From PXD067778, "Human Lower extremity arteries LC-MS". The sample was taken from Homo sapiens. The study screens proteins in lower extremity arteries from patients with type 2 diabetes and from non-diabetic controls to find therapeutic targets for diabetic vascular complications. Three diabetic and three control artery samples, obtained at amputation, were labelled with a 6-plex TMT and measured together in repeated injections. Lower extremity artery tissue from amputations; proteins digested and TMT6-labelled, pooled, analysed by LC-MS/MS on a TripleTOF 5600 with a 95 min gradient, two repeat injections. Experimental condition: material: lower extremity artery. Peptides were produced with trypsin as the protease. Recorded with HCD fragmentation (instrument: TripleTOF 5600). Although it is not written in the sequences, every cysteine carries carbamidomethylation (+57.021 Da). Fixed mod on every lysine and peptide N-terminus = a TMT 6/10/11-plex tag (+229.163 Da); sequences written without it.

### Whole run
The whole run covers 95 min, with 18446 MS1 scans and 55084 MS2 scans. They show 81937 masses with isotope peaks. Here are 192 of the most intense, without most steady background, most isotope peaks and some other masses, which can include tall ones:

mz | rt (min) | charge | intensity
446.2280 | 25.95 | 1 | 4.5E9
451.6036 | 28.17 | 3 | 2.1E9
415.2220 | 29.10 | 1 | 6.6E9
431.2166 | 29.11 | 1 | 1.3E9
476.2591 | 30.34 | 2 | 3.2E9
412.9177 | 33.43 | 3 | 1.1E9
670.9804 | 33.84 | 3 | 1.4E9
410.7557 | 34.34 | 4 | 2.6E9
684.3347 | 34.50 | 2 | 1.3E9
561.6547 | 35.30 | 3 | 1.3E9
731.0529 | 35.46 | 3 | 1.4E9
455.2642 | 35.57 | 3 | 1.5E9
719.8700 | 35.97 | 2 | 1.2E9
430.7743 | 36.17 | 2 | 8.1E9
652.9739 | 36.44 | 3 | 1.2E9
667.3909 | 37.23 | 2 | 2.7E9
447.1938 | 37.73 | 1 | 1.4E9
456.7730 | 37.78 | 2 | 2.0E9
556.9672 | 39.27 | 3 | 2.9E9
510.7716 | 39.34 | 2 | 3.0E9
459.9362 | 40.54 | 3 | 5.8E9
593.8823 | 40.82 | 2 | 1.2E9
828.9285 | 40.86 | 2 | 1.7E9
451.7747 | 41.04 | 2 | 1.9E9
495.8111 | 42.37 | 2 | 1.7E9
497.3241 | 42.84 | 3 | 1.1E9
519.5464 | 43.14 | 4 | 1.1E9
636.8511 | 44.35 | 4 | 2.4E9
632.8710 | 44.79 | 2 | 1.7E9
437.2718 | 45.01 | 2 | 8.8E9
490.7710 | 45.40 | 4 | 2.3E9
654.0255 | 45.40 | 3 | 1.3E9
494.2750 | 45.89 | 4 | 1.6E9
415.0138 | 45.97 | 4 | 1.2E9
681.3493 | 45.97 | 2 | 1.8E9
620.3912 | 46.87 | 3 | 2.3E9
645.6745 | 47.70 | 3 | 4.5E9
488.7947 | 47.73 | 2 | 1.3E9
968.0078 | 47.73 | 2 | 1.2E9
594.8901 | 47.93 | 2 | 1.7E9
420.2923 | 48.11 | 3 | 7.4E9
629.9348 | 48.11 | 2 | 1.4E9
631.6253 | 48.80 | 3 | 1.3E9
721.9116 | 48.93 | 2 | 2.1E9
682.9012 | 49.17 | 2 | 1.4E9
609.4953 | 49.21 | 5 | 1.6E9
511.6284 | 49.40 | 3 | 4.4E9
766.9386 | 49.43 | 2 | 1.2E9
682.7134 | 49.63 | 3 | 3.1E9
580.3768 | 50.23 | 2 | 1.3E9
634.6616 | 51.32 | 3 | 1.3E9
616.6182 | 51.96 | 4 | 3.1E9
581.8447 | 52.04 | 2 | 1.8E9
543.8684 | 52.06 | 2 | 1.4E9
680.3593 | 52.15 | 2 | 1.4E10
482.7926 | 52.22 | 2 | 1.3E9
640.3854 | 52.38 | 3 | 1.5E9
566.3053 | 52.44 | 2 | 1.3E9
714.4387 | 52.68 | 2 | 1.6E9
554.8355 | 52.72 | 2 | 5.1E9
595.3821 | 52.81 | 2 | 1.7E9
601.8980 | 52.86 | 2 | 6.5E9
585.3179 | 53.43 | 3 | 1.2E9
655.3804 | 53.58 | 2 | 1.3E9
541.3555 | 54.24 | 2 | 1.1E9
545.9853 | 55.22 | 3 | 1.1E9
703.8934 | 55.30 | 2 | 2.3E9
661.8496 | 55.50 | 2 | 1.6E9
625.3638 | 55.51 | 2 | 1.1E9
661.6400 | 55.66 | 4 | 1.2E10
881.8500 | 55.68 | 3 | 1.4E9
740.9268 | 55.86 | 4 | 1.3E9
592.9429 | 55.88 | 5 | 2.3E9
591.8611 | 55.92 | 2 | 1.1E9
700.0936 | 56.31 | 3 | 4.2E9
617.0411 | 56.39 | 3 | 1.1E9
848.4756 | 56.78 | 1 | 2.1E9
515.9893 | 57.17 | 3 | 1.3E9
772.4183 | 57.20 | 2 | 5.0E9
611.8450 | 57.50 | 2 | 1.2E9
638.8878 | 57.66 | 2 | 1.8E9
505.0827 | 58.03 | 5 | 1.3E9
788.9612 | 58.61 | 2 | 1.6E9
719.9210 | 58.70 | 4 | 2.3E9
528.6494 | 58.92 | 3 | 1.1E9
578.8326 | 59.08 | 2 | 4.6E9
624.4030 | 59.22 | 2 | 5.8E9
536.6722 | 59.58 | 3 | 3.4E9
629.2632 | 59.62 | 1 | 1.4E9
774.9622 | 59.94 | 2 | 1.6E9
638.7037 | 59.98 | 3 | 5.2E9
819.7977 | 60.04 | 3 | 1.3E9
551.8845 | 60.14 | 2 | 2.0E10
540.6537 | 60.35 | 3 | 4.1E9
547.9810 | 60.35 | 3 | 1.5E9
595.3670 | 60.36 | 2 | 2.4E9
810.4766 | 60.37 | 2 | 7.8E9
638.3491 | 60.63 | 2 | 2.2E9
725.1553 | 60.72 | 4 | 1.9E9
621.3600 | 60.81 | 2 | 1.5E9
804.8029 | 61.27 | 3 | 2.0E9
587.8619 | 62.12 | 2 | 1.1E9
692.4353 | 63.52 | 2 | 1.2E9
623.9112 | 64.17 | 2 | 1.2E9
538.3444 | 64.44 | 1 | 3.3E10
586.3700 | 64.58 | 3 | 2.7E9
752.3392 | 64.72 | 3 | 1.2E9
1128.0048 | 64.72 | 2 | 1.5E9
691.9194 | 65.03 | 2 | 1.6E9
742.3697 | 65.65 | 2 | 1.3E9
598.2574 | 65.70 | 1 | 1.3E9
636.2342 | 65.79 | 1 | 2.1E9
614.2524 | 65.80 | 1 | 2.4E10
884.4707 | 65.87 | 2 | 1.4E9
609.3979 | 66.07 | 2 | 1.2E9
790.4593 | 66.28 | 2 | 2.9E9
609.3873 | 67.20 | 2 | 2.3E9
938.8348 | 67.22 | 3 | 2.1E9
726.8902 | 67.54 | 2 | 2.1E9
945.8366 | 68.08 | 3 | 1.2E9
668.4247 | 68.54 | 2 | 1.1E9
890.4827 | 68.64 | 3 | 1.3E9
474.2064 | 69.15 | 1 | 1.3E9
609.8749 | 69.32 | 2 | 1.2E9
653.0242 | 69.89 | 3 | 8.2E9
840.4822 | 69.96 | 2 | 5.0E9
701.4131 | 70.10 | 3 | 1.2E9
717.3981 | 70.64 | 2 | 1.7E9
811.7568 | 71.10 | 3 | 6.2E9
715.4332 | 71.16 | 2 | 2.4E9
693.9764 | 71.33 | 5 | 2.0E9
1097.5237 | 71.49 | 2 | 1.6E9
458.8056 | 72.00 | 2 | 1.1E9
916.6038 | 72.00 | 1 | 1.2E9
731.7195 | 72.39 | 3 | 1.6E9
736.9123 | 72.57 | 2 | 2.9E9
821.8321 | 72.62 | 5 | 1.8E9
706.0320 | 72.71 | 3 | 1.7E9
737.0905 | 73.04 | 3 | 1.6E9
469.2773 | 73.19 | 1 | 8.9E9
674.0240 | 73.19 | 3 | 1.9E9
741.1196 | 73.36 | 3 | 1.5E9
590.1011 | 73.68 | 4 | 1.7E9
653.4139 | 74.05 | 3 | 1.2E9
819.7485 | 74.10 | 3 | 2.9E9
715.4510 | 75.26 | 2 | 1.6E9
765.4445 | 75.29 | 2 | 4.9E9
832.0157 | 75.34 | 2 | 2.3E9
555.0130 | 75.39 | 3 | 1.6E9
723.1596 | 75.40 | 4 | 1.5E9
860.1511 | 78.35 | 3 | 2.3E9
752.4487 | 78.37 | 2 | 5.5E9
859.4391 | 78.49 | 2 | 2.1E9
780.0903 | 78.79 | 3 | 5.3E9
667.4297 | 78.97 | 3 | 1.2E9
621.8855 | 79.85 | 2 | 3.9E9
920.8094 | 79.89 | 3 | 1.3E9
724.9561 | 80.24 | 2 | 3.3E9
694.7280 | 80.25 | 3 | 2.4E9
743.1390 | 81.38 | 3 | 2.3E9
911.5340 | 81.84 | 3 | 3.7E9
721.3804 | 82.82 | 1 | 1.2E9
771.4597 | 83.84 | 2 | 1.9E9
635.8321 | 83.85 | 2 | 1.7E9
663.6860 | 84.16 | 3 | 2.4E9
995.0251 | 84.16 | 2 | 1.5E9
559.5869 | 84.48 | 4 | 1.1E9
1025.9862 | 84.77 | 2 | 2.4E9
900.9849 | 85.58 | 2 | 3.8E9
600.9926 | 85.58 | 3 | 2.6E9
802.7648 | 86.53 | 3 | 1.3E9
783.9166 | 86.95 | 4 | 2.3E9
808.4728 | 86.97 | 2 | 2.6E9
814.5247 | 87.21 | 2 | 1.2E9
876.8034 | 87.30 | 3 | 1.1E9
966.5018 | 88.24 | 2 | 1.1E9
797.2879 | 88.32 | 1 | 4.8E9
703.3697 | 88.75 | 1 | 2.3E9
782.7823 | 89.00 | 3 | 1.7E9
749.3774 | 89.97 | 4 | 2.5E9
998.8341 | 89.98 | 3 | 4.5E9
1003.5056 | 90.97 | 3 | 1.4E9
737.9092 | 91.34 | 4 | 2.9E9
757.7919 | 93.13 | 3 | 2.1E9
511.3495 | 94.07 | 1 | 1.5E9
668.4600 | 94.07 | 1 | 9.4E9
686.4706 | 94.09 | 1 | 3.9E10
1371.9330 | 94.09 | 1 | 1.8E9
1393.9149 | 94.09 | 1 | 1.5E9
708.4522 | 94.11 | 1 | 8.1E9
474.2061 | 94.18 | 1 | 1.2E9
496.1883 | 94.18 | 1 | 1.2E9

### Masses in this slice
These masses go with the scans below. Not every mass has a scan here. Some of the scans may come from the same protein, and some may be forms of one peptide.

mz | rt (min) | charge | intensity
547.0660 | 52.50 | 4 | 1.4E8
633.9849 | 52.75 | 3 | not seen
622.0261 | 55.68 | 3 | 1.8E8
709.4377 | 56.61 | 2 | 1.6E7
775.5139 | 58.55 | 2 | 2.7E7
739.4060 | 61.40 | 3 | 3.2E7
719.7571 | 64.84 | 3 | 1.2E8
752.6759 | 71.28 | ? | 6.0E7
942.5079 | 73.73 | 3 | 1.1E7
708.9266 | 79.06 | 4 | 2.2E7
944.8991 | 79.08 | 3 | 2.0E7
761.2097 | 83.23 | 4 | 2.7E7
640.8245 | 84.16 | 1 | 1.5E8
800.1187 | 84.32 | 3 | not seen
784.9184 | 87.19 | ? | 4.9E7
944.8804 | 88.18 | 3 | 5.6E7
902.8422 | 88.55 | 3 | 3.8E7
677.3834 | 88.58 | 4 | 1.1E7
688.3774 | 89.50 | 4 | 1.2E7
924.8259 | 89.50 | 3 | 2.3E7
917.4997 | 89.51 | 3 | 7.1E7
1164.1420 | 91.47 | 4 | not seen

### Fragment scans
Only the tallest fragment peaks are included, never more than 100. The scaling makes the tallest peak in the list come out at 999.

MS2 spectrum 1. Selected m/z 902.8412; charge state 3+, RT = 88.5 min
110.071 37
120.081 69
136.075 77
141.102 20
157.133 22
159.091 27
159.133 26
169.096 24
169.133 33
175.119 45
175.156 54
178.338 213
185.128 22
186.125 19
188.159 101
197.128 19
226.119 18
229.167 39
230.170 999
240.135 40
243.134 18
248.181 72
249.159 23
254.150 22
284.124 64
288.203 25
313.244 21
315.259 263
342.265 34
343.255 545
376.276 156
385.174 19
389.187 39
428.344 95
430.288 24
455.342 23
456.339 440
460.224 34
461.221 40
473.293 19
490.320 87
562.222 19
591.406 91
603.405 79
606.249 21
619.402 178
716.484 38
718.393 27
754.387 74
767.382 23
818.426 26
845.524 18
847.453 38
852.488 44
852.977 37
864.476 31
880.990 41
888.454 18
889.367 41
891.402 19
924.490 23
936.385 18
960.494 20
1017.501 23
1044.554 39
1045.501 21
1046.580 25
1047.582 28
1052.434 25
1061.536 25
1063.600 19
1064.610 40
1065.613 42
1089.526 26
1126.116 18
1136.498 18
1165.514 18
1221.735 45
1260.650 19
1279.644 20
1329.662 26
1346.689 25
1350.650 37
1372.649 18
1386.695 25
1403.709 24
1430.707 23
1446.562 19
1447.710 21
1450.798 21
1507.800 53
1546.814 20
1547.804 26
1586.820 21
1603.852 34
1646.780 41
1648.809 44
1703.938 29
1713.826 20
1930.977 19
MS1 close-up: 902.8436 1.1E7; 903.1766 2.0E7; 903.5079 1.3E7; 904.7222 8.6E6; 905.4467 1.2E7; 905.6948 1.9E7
Call: LLYPADTPVGNDQLLEILNK with a sodium ion in place of a proton (+21.982 Da); the site is not settled 0.90
Peaks accounted for: 230.170 is whole tag, 343.255 is b1, 456.339 is b2, 315.259 is a1, 619.402 is b3, 376.276 is y1, 428.344 is a2, 591.406 is a3, 490.320 is y2, 603.405 is y3, 136.075 is immonium Y, 284.124 is internal PAD, 1507.800 is y11, 852.488 is y13++, 1044.554 is y17++, 716.484 is y4, 1703.938 is y13, 254.150 is internal PVG, 1450.798 is y10, 473.293 is y2-NH3, 385.174 is internal PADT, 845.524 is y5

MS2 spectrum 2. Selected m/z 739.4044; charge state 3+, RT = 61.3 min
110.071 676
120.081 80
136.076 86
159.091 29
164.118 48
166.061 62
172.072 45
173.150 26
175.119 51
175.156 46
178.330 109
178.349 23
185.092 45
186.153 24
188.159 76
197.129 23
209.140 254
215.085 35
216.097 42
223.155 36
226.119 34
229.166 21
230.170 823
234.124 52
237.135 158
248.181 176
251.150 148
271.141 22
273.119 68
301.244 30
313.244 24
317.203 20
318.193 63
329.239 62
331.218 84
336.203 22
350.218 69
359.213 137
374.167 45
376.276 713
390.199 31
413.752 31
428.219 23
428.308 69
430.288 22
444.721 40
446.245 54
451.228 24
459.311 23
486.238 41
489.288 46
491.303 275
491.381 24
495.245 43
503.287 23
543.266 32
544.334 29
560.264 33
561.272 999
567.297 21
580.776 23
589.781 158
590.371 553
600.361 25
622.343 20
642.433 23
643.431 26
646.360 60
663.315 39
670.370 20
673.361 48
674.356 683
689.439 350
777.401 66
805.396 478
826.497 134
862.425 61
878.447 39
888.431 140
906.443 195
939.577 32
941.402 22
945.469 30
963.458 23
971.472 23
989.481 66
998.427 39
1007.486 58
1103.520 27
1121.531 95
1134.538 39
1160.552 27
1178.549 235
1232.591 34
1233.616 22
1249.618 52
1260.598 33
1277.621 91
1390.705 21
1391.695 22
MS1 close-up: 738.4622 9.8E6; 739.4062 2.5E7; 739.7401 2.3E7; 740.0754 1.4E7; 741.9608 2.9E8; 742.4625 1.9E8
Call: ESDIMTTNGVIHVVDK 0.99
Peaks accounted for: 561.272 is b3, 230.170 is whole tag, 376.276 is y1, 674.356 is b4, 110.071 is immonium H, 590.371 is y3, 805.396 is b5, 689.439 is y4, 491.303 is y2, 209.140 is internal HV-CO, 1178.549 is b9, 906.443 is b6, 237.135 is internal HV, 251.150 is internal IH, 888.431 is b6-H2O, 359.213 is b1, 826.497 is y5, 1121.531 is b8, 1277.621 is b10, 331.218 is a1, 350.218 is internal VIH, 273.119 is internal TNG, 989.481 is b7-H2O, 777.401 is a5, 646.360 is a4, 1007.486 is b7, 446.245 is b2, 374.167 is internal TTNG, 172.072 is internal NG, 216.097 is internal TN, 878.447 is a6, 223.155 is internal IH-CO, 1260.598 is b10-NH3, 939.577 is y6, 543.266 is b3-H2O, 413.752 is y5++, 1103.520 is b8-H2O, 1160.552 is b9-H2O, 451.228 is internal HVVD, 336.203 is internal HVV, 271.141 is internal NGV, 1390.705 is b11

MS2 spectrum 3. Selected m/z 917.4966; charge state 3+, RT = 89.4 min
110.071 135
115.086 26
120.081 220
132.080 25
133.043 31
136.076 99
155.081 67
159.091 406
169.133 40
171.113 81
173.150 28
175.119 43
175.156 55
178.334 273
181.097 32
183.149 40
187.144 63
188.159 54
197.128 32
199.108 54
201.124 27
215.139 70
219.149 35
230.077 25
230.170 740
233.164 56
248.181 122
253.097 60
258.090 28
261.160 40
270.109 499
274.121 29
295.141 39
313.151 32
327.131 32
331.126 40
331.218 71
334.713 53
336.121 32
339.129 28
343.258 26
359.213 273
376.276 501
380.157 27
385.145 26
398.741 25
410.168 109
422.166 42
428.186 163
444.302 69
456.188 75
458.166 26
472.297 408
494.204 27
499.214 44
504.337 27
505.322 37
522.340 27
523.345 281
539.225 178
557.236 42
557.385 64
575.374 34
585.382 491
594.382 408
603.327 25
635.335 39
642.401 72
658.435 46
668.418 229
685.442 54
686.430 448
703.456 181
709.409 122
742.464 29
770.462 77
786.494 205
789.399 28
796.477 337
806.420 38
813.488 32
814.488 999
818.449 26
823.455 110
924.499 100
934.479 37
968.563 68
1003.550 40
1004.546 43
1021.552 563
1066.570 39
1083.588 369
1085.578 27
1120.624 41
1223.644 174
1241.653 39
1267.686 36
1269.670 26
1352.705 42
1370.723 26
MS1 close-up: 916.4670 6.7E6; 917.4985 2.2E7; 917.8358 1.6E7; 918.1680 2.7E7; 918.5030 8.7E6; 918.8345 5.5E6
Call: ELLTQPGDWTLFVPTNDAFK 0.99
Peaks accounted for: 814.488 is b5, 230.170 is whole tag, 1021.552 is y7, 376.276 is y1, 270.109 is internal PGD, 585.382 is b3, 686.430 is b4, 472.297 is b2, 594.382 is y3, 159.091 is immonium W, 1083.588 is b8, 796.477 is b5-H2O, 523.345 is y2, 359.213 is b1, 668.418 is b4-H2O, 120.081 is immonium F, 786.494 is a5, 709.409 is y4, 823.455 is y5, 924.499 is y6, 171.113 is internal PT-CO, 456.188 is internal PGDW, 331.218 is a1, 215.139 is internal LT, 444.302 is a2, 968.563 is b7, 155.081 is internal PG, 557.385 is a3, 187.144 is internal LT-CO, 233.164 is internal LF-CO, 199.108 is internal PT, 658.435 is a4, 499.214 is internal PTNDA, 1004.546 is y7-H2O isotope, 1352.705 is b10-H2O, 557.236 is internal PGDWT, 1120.624 is y8, 261.160 is internal LF, 169.133 is internal VP-CO, 331.126 is internal TND, 1003.550 is y7-H2O, 1066.570 is b8-NH3, 295.141 is internal PTN-H2O, 806.420 is y5-NH3, 1267.686 is y9, 197.128 is internal VP, 181.097 is internal PT-H2O, 313.151 is internal PTN, 1269.670 is b9, 1370.723 is b10, 230.077 is internal ND

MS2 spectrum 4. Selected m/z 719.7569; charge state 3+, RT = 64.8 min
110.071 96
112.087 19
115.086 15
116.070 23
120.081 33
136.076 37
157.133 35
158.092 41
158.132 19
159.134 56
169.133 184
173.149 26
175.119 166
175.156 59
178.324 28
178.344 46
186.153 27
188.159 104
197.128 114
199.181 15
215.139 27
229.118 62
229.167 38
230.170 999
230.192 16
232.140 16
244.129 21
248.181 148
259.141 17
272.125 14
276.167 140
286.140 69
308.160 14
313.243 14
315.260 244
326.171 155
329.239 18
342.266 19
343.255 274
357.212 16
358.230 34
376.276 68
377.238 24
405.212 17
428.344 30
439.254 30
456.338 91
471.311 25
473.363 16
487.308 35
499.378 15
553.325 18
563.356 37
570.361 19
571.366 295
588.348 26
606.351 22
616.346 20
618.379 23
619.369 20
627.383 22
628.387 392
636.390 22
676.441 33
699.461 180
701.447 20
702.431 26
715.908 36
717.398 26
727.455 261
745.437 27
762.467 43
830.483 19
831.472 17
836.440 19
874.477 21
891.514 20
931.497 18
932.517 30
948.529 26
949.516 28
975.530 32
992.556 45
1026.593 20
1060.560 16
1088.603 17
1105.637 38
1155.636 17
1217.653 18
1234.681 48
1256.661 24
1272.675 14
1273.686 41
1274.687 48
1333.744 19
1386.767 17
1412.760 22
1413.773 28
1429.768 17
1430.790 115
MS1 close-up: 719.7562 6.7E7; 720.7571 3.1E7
Call: IIDGVPVEITEKETR 0.99
Peaks accounted for: 230.170 is whole tag, 628.387 is b4, 571.366 is b3, 343.255 is b1, 727.455 is b5, 315.260 is a1, 169.133 is internal VP-CO, 699.461 is a5, 175.119 is y1, 326.171 is internal PVE, 276.167 is y2, 197.128 is internal VP, 456.338 is b2, 286.140 is internal IDG, 229.118 is internal ID, 1234.681 is y8, 992.556 is y6, 762.467 is y4, 158.092 is y1-NH3, 1105.637 is y7, 715.908 is y10++, 487.308 is internal EK, 975.530 is y6-NH3, 439.254 is internal PVEI, 428.344 is a2, 1413.773 is y10-NH3, 215.139 is internal IT, 745.437 is y4-NH3, 717.398 is internal TEKE, 874.477 is y5-NH3, 891.514 is y5, 616.346 is internal EKE, 112.087 is immonium R-NH3, 1333.744 is y9, 553.325 is y7++, 1217.653 is y8-NH3, 405.212 is y3, 259.141 is y2-NH3, 308.160 is internal PVE-H2O, 272.125 is internal DGV

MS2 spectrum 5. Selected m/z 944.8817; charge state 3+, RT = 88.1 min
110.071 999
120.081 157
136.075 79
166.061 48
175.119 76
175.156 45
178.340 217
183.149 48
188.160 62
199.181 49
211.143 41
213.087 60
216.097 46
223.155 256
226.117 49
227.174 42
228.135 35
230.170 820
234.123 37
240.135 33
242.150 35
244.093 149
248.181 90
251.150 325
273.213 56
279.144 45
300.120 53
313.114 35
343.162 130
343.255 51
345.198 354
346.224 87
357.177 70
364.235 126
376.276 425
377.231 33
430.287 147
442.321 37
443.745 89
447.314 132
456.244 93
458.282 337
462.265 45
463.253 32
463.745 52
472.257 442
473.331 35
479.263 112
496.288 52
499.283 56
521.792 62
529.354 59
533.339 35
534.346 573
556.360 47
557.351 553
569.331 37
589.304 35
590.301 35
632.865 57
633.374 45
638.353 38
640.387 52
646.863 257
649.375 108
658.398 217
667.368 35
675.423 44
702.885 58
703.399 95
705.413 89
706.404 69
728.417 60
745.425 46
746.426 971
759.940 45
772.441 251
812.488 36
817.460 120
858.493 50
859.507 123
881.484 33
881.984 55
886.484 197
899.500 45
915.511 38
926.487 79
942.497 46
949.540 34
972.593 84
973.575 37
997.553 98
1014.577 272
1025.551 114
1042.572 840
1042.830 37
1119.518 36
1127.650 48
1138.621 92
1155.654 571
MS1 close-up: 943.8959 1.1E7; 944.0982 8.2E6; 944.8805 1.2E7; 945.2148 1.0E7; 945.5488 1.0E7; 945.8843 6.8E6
Call: DIVTNNGVIHLIDQVLIPDSAK 0.99
Peaks accounted for: 110.071 is immonium H, 746.426 is y5, 1042.572 is b8, 230.170 is whole tag, 534.346 is y3, 1155.654 is b9, 557.351 is b3, 376.276 is y1, 345.198 is b1, 458.282 is b2, 251.150 is internal IH, 1014.577 is a8, 646.863 is b10++, 223.155 is internal IH-CO, 772.441 is b5, 658.398 is b4, 886.484 is b6, 244.093 is internal DQ, 430.287 is a2, 447.314 is y2, 343.162 is internal DQV, 364.235 is internal IHL, 859.507 is y6, 817.460 is b13++, 1025.551 is b8-NH3, 479.263 is internal HLID, 649.375 is y4, 703.399 is b11++, 456.244 is internal IDQV, 705.413 is y11-H2O++, 972.593 is y7, 926.487 is b7-NH3, 357.177 is internal IDQ, 728.417 is y5-H2O, 213.087 is internal PD, 529.354 is a3, 881.984 is b14++ isotope, 300.120 is internal PDS, 640.387 is b4-H2O, 858.493 is a6, 199.181 is internal LI-CO, 183.149 is internal IP-CO, 216.097 is internal TN, 759.940 is b12++, 227.174 is internal LI, 211.143 is internal IP, 638.353 is b10-NH3++, 228.135 is internal QV, 881.484 is b14++

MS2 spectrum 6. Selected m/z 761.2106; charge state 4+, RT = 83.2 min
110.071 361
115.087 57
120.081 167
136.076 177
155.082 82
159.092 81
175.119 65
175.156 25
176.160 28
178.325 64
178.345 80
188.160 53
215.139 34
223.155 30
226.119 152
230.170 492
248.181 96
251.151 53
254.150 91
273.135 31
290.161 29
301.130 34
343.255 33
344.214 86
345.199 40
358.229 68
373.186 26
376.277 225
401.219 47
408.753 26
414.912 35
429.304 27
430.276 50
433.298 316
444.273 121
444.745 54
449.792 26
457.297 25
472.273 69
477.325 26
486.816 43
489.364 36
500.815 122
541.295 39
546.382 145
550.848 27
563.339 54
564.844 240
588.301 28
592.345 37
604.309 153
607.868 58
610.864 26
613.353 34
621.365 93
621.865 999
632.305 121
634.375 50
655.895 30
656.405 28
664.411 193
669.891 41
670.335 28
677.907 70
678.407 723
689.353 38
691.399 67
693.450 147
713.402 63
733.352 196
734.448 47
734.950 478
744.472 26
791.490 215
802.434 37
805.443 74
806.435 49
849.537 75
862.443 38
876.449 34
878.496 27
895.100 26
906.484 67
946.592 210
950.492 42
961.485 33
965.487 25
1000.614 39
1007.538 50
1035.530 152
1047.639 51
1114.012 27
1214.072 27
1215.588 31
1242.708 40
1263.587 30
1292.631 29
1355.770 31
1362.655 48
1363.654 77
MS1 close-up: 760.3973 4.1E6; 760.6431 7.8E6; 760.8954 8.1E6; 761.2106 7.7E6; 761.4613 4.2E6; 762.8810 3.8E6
Call: DKNALQNIILYHLTPGVFIGK 0.99
Peaks accounted for: 621.865 is b7++, 678.407 is b8++, 230.170 is whole tag, 734.950 is b9++, 110.071 is immonium H, 433.298 is y2, 564.844 is b6++, 376.277 is y1, 791.490 is b10++, 946.592 is y7, 136.076 is immonium Y, 120.081 is immonium F, 693.450 is y4, 546.382 is y3, 500.815 is b5++, 444.273 is b4++, 254.150 is internal PGV, 155.082 is internal PG, 849.537 is y6, 251.151 is internal HL, 1047.639 is y8, 401.219 is internal PGVF, 669.891 is b8-NH3++, 345.199 is b1, 1000.614 is b5, 215.139 is internal LT, 301.130 is internal YH, 613.353 is b7-NH3++, 273.135 is internal YH-CO, 223.155 is internal HL-CO, 408.753 is b3++

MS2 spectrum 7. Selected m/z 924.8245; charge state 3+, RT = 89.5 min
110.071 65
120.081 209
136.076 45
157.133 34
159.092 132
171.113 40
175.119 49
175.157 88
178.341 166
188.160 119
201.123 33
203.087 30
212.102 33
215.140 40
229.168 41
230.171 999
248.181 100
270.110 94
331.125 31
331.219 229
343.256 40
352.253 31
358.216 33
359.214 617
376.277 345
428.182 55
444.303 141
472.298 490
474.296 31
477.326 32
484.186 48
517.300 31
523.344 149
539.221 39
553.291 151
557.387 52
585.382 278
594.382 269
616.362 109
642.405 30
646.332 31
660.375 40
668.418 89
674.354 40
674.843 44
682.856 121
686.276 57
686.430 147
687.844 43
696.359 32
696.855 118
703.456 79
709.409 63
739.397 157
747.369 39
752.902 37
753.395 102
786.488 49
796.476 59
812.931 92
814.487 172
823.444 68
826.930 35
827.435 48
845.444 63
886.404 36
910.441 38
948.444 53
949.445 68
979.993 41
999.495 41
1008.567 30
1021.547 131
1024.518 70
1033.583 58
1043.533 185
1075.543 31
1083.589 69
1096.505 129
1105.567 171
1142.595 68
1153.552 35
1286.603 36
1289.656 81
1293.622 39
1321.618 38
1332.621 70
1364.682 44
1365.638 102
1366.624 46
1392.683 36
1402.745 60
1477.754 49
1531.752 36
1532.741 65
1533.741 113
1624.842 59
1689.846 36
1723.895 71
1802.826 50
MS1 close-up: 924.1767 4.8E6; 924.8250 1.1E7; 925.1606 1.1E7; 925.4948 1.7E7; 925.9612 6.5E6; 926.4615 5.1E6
Call: not identified

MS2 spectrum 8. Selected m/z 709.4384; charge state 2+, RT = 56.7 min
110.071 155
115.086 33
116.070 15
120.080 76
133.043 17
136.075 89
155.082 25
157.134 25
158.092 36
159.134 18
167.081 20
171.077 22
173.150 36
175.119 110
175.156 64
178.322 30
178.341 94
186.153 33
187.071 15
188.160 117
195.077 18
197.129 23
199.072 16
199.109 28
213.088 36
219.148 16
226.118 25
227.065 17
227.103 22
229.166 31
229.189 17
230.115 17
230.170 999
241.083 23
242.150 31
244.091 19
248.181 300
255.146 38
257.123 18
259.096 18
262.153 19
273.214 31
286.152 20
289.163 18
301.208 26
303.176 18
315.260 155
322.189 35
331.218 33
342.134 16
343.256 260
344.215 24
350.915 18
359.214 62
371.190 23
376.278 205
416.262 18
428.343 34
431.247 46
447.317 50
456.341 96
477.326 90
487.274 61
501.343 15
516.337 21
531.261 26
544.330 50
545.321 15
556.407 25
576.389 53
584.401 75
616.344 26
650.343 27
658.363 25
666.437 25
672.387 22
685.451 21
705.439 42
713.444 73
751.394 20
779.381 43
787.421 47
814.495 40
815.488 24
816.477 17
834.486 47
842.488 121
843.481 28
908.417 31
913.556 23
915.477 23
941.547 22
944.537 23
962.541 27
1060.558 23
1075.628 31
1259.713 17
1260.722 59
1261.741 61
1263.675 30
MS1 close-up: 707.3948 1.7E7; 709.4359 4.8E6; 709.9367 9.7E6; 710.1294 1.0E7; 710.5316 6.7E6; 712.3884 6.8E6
Call: LLQEEVTK 0.99
Peaks accounted for: 230.170 is whole tag, 343.256 is b1, 376.278 is y1, 315.260 is a1, 842.488 is b5, 456.341 is b2, 477.326 is y2, 584.401 is b3, 713.444 is b4, 834.486 is y5, 705.439 is y4, 814.495 is a5, 428.343 is a2, 1075.628 is y7, 962.541 is y6, 556.407 is a3, 344.215 is y4-H2O++, 944.537 is y6-H2O, 685.451 is a4, 816.477 is y5-H2O
Further peaks fit a co-eluting peptide: NSLQDQLDEEM(+15.99)EAK, charge 3, m/z 708.69; its peaks: 431.247 is b2, 447.317 is y2, 544.330 is b3, 672.387 is b4, 787.421 is b5, 915.477 is b6

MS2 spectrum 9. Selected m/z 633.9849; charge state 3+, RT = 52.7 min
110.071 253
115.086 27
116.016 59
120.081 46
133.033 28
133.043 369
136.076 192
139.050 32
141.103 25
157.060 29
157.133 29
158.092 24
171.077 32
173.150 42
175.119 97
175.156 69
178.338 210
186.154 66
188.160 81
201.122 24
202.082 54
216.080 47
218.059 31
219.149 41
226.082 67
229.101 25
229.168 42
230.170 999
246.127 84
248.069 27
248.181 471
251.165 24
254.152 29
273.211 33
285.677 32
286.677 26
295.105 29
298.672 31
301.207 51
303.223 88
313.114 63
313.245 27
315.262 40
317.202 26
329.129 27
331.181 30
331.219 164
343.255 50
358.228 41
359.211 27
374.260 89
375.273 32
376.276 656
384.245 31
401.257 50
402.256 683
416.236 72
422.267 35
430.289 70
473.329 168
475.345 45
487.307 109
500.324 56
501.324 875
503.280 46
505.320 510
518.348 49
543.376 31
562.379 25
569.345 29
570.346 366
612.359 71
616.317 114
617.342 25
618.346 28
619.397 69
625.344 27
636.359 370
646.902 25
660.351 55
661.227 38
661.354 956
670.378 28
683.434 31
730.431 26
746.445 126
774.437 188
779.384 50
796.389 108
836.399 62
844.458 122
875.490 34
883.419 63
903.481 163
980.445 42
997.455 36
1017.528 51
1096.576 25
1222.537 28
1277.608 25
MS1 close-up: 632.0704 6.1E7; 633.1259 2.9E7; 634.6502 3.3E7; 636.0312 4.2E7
Call: TAVCIENSCMEK 0.99
Peaks accounted for: 230.170 is whole tag, 661.354 is b4, 501.324 is b3, 402.256 is b2, 376.276 is y1, 505.320 is y2, 636.359 is y3, 133.043 is immonium C(cam), 774.437 is b5, 473.329 is a3, 331.219 is b1, 903.481 is b6, 746.445 is a5, 487.307 is y2-H2O, 796.389 is y4, 374.260 is a2, 303.223 is a1, 883.419 is y5, 202.082 is internal NS, 1017.528 is b7, 980.445 is y6-NH3, 875.490 is a6, 384.245 is b2-H2O, 618.346 is y3-H2O, 248.069 is internal SC

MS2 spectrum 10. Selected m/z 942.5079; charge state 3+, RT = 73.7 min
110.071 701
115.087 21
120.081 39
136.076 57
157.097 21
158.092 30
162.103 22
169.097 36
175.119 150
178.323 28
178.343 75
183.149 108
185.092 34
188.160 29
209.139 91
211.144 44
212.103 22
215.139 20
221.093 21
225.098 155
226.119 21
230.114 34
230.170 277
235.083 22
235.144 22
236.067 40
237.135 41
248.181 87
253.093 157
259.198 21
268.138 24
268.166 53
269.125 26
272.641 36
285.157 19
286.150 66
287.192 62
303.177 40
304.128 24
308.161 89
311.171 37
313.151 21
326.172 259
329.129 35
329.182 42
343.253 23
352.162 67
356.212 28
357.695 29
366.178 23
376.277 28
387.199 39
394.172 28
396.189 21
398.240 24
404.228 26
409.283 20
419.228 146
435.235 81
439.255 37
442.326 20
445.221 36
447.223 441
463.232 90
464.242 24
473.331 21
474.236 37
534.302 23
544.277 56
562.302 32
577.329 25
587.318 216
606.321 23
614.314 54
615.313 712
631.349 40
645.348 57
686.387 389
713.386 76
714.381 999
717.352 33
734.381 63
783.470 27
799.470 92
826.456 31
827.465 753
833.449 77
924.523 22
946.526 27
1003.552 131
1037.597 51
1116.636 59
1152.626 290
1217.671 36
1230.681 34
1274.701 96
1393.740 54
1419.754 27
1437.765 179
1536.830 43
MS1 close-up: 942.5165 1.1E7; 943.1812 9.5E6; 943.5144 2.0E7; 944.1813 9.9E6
Call: GCPAVLPIDHVYGTLGIVGATTTQR 0.99
Peaks accounted for: 714.381 is b5, 827.465 is b6, 615.313 is b4, 110.071 is immonium H, 447.223 is b2, 686.387 is a5, 1152.626 is b9, 230.170 is whole tag, 326.172 is internal PID, 587.318 is a4, 1437.765 is y14, 253.093 is internal DH, 225.098 is internal DH-CO, 175.119 is y1, 419.228 is a2, 1003.552 is y10, 183.149 is internal LP-CO, 1274.701 is y13, 799.470 is a6, 209.139 is internal HV-CO, 463.232 is internal PIDH, 833.449 is y8, 352.162 is internal DHV, 286.150 is y2-NH3, 734.381 is y7, 287.192 is b1, 1116.636 is y11, 645.348 is b10++, 136.076 is immonium Y, 544.277 is b3, 268.166 is internal PAV, 1037.597 is b8, 211.144 is internal LP, 1536.830 is y15, 329.182 is internal GTLG, 237.135 is internal HV, 303.177 is y2, 387.199 is y3-NH3, 439.255 is internal LPID, 1217.671 is y12, 169.097 is internal PA, 329.129 is internal CPA, 230.114 is internal TQ, 717.352 is y7-NH3, 562.302 is internal PIDHV, 158.092 is y1-NH3, 946.526 is y9, 1419.754 is y14-H2O, 404.228 is y3, 606.321 is y5, 366.178 is internal IDH, 924.523 is b7, 212.103 is internal TQ-H2O, 221.093 is internal YG, 259.198 is a1, 157.097 is internal VG, 215.139 is internal TL

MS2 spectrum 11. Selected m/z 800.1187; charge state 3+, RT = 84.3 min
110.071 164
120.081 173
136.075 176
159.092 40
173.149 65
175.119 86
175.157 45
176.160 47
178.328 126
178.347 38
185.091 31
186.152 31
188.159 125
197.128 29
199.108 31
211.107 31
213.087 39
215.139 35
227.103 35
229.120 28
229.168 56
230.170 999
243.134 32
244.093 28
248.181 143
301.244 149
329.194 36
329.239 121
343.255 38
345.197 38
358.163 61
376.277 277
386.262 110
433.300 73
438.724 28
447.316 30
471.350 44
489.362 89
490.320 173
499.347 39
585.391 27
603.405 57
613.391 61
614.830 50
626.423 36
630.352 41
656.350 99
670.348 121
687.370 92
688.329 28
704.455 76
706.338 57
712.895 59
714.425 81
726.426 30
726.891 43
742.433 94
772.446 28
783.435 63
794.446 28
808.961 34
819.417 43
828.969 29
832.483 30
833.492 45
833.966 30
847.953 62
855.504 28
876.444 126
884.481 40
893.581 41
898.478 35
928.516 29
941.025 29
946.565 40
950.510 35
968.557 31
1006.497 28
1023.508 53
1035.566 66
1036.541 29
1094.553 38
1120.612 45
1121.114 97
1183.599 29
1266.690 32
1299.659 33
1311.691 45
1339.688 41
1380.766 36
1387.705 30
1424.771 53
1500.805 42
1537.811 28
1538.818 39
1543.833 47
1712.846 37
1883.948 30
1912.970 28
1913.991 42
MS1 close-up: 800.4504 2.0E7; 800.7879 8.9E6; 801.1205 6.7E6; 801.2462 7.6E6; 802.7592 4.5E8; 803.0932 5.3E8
Call: unassigned

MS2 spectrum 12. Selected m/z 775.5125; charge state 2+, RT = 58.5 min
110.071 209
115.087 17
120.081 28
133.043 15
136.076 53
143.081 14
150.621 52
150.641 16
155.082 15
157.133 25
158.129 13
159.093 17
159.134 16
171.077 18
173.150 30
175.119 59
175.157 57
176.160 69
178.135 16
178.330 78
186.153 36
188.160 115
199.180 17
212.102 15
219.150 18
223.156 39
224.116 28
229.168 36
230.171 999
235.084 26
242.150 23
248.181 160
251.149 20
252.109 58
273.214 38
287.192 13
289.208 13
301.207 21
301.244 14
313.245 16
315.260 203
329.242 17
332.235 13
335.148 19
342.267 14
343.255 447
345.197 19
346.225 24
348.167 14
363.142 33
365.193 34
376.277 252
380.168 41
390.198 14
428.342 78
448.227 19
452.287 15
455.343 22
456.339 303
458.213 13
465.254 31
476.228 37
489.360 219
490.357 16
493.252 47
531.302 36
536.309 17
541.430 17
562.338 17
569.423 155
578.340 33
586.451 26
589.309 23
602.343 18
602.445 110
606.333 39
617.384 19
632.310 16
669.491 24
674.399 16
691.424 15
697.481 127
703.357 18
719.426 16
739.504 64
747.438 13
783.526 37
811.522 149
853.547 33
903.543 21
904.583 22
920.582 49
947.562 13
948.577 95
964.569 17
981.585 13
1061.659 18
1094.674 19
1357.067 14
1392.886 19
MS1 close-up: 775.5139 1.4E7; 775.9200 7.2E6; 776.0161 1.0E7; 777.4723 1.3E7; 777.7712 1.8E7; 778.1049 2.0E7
Call: LILQNHILK 0.99
Peaks accounted for: 230.171 is whole tag, 343.255 is b1, 456.339 is b2, 376.277 is y1, 489.360 is y2, 110.071 is immonium H, 315.260 is a1, 569.423 is b3, 811.522 is b5, 697.481 is b4, 602.445 is y3, 948.577 is b6, 428.342 is a2, 739.504 is y4, 252.109 is internal NH, 493.252 is internal LQNH, 380.168 is internal QNH, 223.156 is internal HI-CO, 783.526 is a5, 365.193 is internal NHI, 853.547 is y5, 224.116 is internal NH-CO, 669.491 is a4, 242.150 is internal LQ, 251.149 is internal HI, 1061.659 is b7, 541.430 is a3

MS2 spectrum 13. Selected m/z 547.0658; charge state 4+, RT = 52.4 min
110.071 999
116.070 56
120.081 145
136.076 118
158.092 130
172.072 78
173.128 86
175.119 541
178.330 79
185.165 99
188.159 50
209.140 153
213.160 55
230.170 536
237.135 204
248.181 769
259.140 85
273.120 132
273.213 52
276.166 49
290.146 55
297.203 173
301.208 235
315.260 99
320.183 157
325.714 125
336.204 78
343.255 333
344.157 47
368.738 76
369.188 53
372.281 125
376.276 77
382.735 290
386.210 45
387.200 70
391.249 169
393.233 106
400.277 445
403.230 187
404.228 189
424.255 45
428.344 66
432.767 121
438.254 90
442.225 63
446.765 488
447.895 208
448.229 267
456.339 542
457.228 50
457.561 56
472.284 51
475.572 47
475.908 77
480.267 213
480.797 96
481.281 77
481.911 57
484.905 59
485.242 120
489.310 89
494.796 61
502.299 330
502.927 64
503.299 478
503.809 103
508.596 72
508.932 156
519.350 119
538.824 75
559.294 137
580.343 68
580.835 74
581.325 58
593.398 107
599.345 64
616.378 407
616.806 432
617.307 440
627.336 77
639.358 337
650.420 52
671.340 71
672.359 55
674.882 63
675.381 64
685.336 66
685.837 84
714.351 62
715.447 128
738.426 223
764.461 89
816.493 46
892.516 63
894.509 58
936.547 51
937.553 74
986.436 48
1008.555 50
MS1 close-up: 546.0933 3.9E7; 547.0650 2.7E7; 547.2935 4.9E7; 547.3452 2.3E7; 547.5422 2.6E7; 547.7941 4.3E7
Call: IIHGNQIATNGVVHVIDR 0.99
Peaks accounted for: 110.071 is immonium H, 456.339 is b2, 175.119 is y1, 230.170 is whole tag, 446.765 is b6++, 639.358 is y5, 343.255 is b1, 502.299 is y4, 382.735 is b5++, 738.426 is y6, 237.135 is internal VH, 403.230 is y3, 297.203 is b3++, 320.183 is y5++, 209.140 is internal VH-CO, 273.120 is y2-NH3, 158.092 is y1-NH3, 325.714 is b4++, 593.398 is b3, 315.260 is a1, 185.165 is internal VI-CO, 438.254 is b6-NH3++, 764.461 is b5, 172.072 is internal GN, 336.204 is internal VVH, 538.824 is b8++, 580.835 is b9-NH3++, 580.343 is b9-H2O++, 428.344 is a2, 675.381 is b11++ isotope, 674.882 is b11++, 892.516 is b6, 494.796 is b7-NH3++, 894.509 is y8, 213.160 is internal VI, 290.146 is y2, 650.420 is b4, 1008.555 is y9, 344.157 is internal ATNG

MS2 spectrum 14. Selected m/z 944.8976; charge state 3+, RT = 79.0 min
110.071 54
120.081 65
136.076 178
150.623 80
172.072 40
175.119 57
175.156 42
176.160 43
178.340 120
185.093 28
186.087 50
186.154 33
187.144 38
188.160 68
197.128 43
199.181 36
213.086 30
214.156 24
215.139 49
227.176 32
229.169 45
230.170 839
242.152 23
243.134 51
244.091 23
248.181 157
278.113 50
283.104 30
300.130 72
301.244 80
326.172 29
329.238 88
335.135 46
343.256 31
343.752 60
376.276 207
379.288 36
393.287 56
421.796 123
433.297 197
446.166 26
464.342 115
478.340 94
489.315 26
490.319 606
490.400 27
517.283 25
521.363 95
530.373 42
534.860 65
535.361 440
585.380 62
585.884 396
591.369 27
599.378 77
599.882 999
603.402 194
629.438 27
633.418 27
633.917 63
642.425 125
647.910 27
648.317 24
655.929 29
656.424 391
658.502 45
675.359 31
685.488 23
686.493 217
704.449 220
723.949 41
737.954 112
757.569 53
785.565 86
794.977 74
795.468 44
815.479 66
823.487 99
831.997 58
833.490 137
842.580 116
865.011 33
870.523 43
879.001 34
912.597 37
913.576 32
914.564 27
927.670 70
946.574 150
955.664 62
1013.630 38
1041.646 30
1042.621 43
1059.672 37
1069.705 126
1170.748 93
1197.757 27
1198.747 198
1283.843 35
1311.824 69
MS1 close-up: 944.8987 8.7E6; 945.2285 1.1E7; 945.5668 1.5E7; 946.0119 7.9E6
Call: VKVGLNELYNGQILETIGGK 0.99
Peaks accounted for: 599.882 is b7++, 230.170 is whole tag, 490.319 is y3, 535.361 is b6++, 656.424 is b8++, 704.449 is y5, 686.493 is b2, 376.276 is y1, 1198.747 is b7, 433.297 is y2, 603.402 is y4, 136.076 is immonium Y, 946.574 is y7, 833.490 is y6, 1069.705 is b6, 421.796 is b4++, 842.580 is b4, 737.954 is b9++, 823.487 is b11++, 478.340 is b5++, 329.238 is b1, 785.565 is b3, 301.244 is a1, 794.977 is b10++, 300.130 is internal NGQ, 927.670 is a5, 815.479 is y6-H2O, 955.664 is b5, 343.752 is b2++, 393.287 is b3++, 757.569 is a3, 243.134 is internal EL, 186.087 is internal GQ, 278.113 is internal YN, 215.139 is internal TI, 335.135 is internal YNG, 658.502 is a2, 197.128 is internal TI-H2O, 172.072 is internal NG, 187.144 is internal TI-CO, 199.181 is internal IL-CO, 879.001 is b12-NH3++, 227.176 is internal IL, 1041.646 is y8-H2O, 591.369 is b7-NH3++, 647.910 is b8-NH3++, 214.156 is internal QI-CO, 242.152 is internal QI, 244.091 is internal NE

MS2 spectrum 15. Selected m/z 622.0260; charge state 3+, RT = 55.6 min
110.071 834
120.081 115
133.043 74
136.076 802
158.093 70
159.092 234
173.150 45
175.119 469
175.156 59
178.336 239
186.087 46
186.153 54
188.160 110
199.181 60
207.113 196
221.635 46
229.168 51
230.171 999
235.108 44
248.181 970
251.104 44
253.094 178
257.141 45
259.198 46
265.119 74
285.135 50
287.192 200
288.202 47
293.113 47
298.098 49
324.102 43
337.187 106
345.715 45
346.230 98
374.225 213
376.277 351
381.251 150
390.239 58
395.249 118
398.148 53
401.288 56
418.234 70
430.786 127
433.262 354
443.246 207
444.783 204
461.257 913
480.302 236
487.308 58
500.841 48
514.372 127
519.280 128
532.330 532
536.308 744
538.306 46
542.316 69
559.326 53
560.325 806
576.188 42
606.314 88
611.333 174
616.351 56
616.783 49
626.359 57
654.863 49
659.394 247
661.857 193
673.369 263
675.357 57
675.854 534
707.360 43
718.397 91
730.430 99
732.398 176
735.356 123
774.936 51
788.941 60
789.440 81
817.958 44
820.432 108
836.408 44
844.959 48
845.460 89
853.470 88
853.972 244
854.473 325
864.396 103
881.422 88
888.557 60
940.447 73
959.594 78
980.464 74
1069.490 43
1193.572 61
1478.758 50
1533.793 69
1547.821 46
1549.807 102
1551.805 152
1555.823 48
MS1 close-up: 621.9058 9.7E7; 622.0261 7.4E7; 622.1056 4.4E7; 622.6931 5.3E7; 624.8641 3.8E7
Call: GMTSEEKEILIR 0.99
Peaks accounted for: 230.171 is whole tag, 675.854 is b8++, 175.119 is y1, 287.192 is b1, 732.398 is b9++, 611.333 is b7++, 519.280 is b3, 514.372 is y4, 735.356 is b5, 864.396 is b6, 606.314 is b4, 789.440 is y11++, 418.234 is b2, 158.093 is y1-NH3, 788.941 is b10++, 390.239 is a2, 616.351 is precursor-NH3+++, 401.288 is y3, 500.841 is y6++, 288.202 is y2, 259.198 is a1, 836.408 is a6, 707.360 is a5

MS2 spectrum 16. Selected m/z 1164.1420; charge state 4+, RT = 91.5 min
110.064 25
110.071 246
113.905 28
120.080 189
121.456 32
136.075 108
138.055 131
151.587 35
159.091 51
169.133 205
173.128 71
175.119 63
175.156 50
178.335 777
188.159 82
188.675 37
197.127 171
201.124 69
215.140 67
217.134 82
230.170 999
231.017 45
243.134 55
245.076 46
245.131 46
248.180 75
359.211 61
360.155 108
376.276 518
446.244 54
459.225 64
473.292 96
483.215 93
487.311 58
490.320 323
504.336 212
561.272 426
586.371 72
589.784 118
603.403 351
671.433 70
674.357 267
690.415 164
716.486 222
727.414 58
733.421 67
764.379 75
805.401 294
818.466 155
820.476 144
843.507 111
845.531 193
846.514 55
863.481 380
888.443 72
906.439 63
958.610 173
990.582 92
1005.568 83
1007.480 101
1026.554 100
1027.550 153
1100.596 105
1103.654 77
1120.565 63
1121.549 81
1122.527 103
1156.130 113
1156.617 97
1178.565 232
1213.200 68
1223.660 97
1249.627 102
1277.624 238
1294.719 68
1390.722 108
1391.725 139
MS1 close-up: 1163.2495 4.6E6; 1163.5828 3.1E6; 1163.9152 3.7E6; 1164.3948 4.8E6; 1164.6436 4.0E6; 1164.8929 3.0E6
Call: ESDIMTTNGVIHVVDKLLYPADTPVGNDQLLEILNK at M+1 0.75 / ESDIMTTNGVIHVVDKLLYPADTPVGN(+0.98)DQLLEILNK 0.20
Fragments explained for the first candidate: 230.170 is whole tag, 376.276 is y1, 561.272 is b3, 603.403 is y3, 490.320 is y2, 805.401 is b5, 674.357 is b4, 110.071 is immonium H, 1277.624 is b10, 1178.565 is b9, 716.486 is y4, 169.133 is internal PV-CO, 845.531 is y5, 958.610 is y6, 197.127 is internal PV, 1391.725 is b11 isotope, 1156.130 is b17++, 136.075 is immonium Y, 1390.722 is b11, 1249.627 is a10, 1007.480 is b7, 473.292 is y2-NH3, 1121.549 is b8, 764.379 is b12++, 586.371 is y3-NH3, 888.443 is b6-H2O, 671.433 is internal VVDK, 215.140 is internal LE-CO, 906.439 is b6, 359.211 is b1, 243.134 is internal LE, 446.244 is b2, 245.131 is internal IM

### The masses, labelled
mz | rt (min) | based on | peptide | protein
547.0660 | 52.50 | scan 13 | IIHGNQIATNGVVHVIDR | POSTN
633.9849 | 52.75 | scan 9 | TAVCIENSCMEK | POSTN
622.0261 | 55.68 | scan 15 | GMTSEEKEILIR | POSTN
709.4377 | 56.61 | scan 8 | LLQEEVTK | POSTN
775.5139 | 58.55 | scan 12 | LILQNHILK | POSTN
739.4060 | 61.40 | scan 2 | ESDIMTTNGVIHVVDK | POSTN
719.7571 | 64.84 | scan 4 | IIDGVPVEITEKETR | POSTN
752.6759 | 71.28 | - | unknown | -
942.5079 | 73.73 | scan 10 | GCPAVLPIDHVYGTLGIVGATTTQR | POSTN
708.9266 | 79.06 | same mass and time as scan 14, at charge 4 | VKVGLNELYNGQILETIGGK | POSTN
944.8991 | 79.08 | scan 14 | VKVGLNELYNGQILETIGGK | POSTN
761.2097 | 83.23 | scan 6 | DKNALQNIILYHLTPGVFIGK | POSTN
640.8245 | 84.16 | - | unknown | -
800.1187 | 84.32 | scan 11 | unknown | -
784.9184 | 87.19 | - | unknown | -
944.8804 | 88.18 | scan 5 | DIVTNNGVIHLIDQVLIPDSAK | POSTN
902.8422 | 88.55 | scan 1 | LLYPADTPVGNDQLLEILNK with a sodium ion in place of a proton (+21.982 Da); the site is not settled | POSTN
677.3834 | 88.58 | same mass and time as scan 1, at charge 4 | LLYPADTPVGNDQLLEILNK with a sodium ion in place of a proton (+21.982 Da) (unlocalised) | POSTN
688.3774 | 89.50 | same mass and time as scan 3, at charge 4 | ELLTQPGDWTLFVPTNDAFK | POSTN
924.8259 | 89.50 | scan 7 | unknown | -
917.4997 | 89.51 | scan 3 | ELLTQPGDWTLFVPTNDAFK | POSTN
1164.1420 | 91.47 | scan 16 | ESDIMTTNGVIHVVDKLLYPADTPVGNDQLLEILNK at M+1 (uncertain) | POSTN

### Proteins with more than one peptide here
- Scans 1, 2, 3, 4, 5, 6, 8, 9, 10, 12, 13, 14, 15 and 16: 14 peptides of Periostin (POSTN, Q15063). These scans cover residues 91-115, 211-228, 350-371, 427-455, 464-475, 523-575, 611-646, 736-750 and 779-786 of its 836 residues.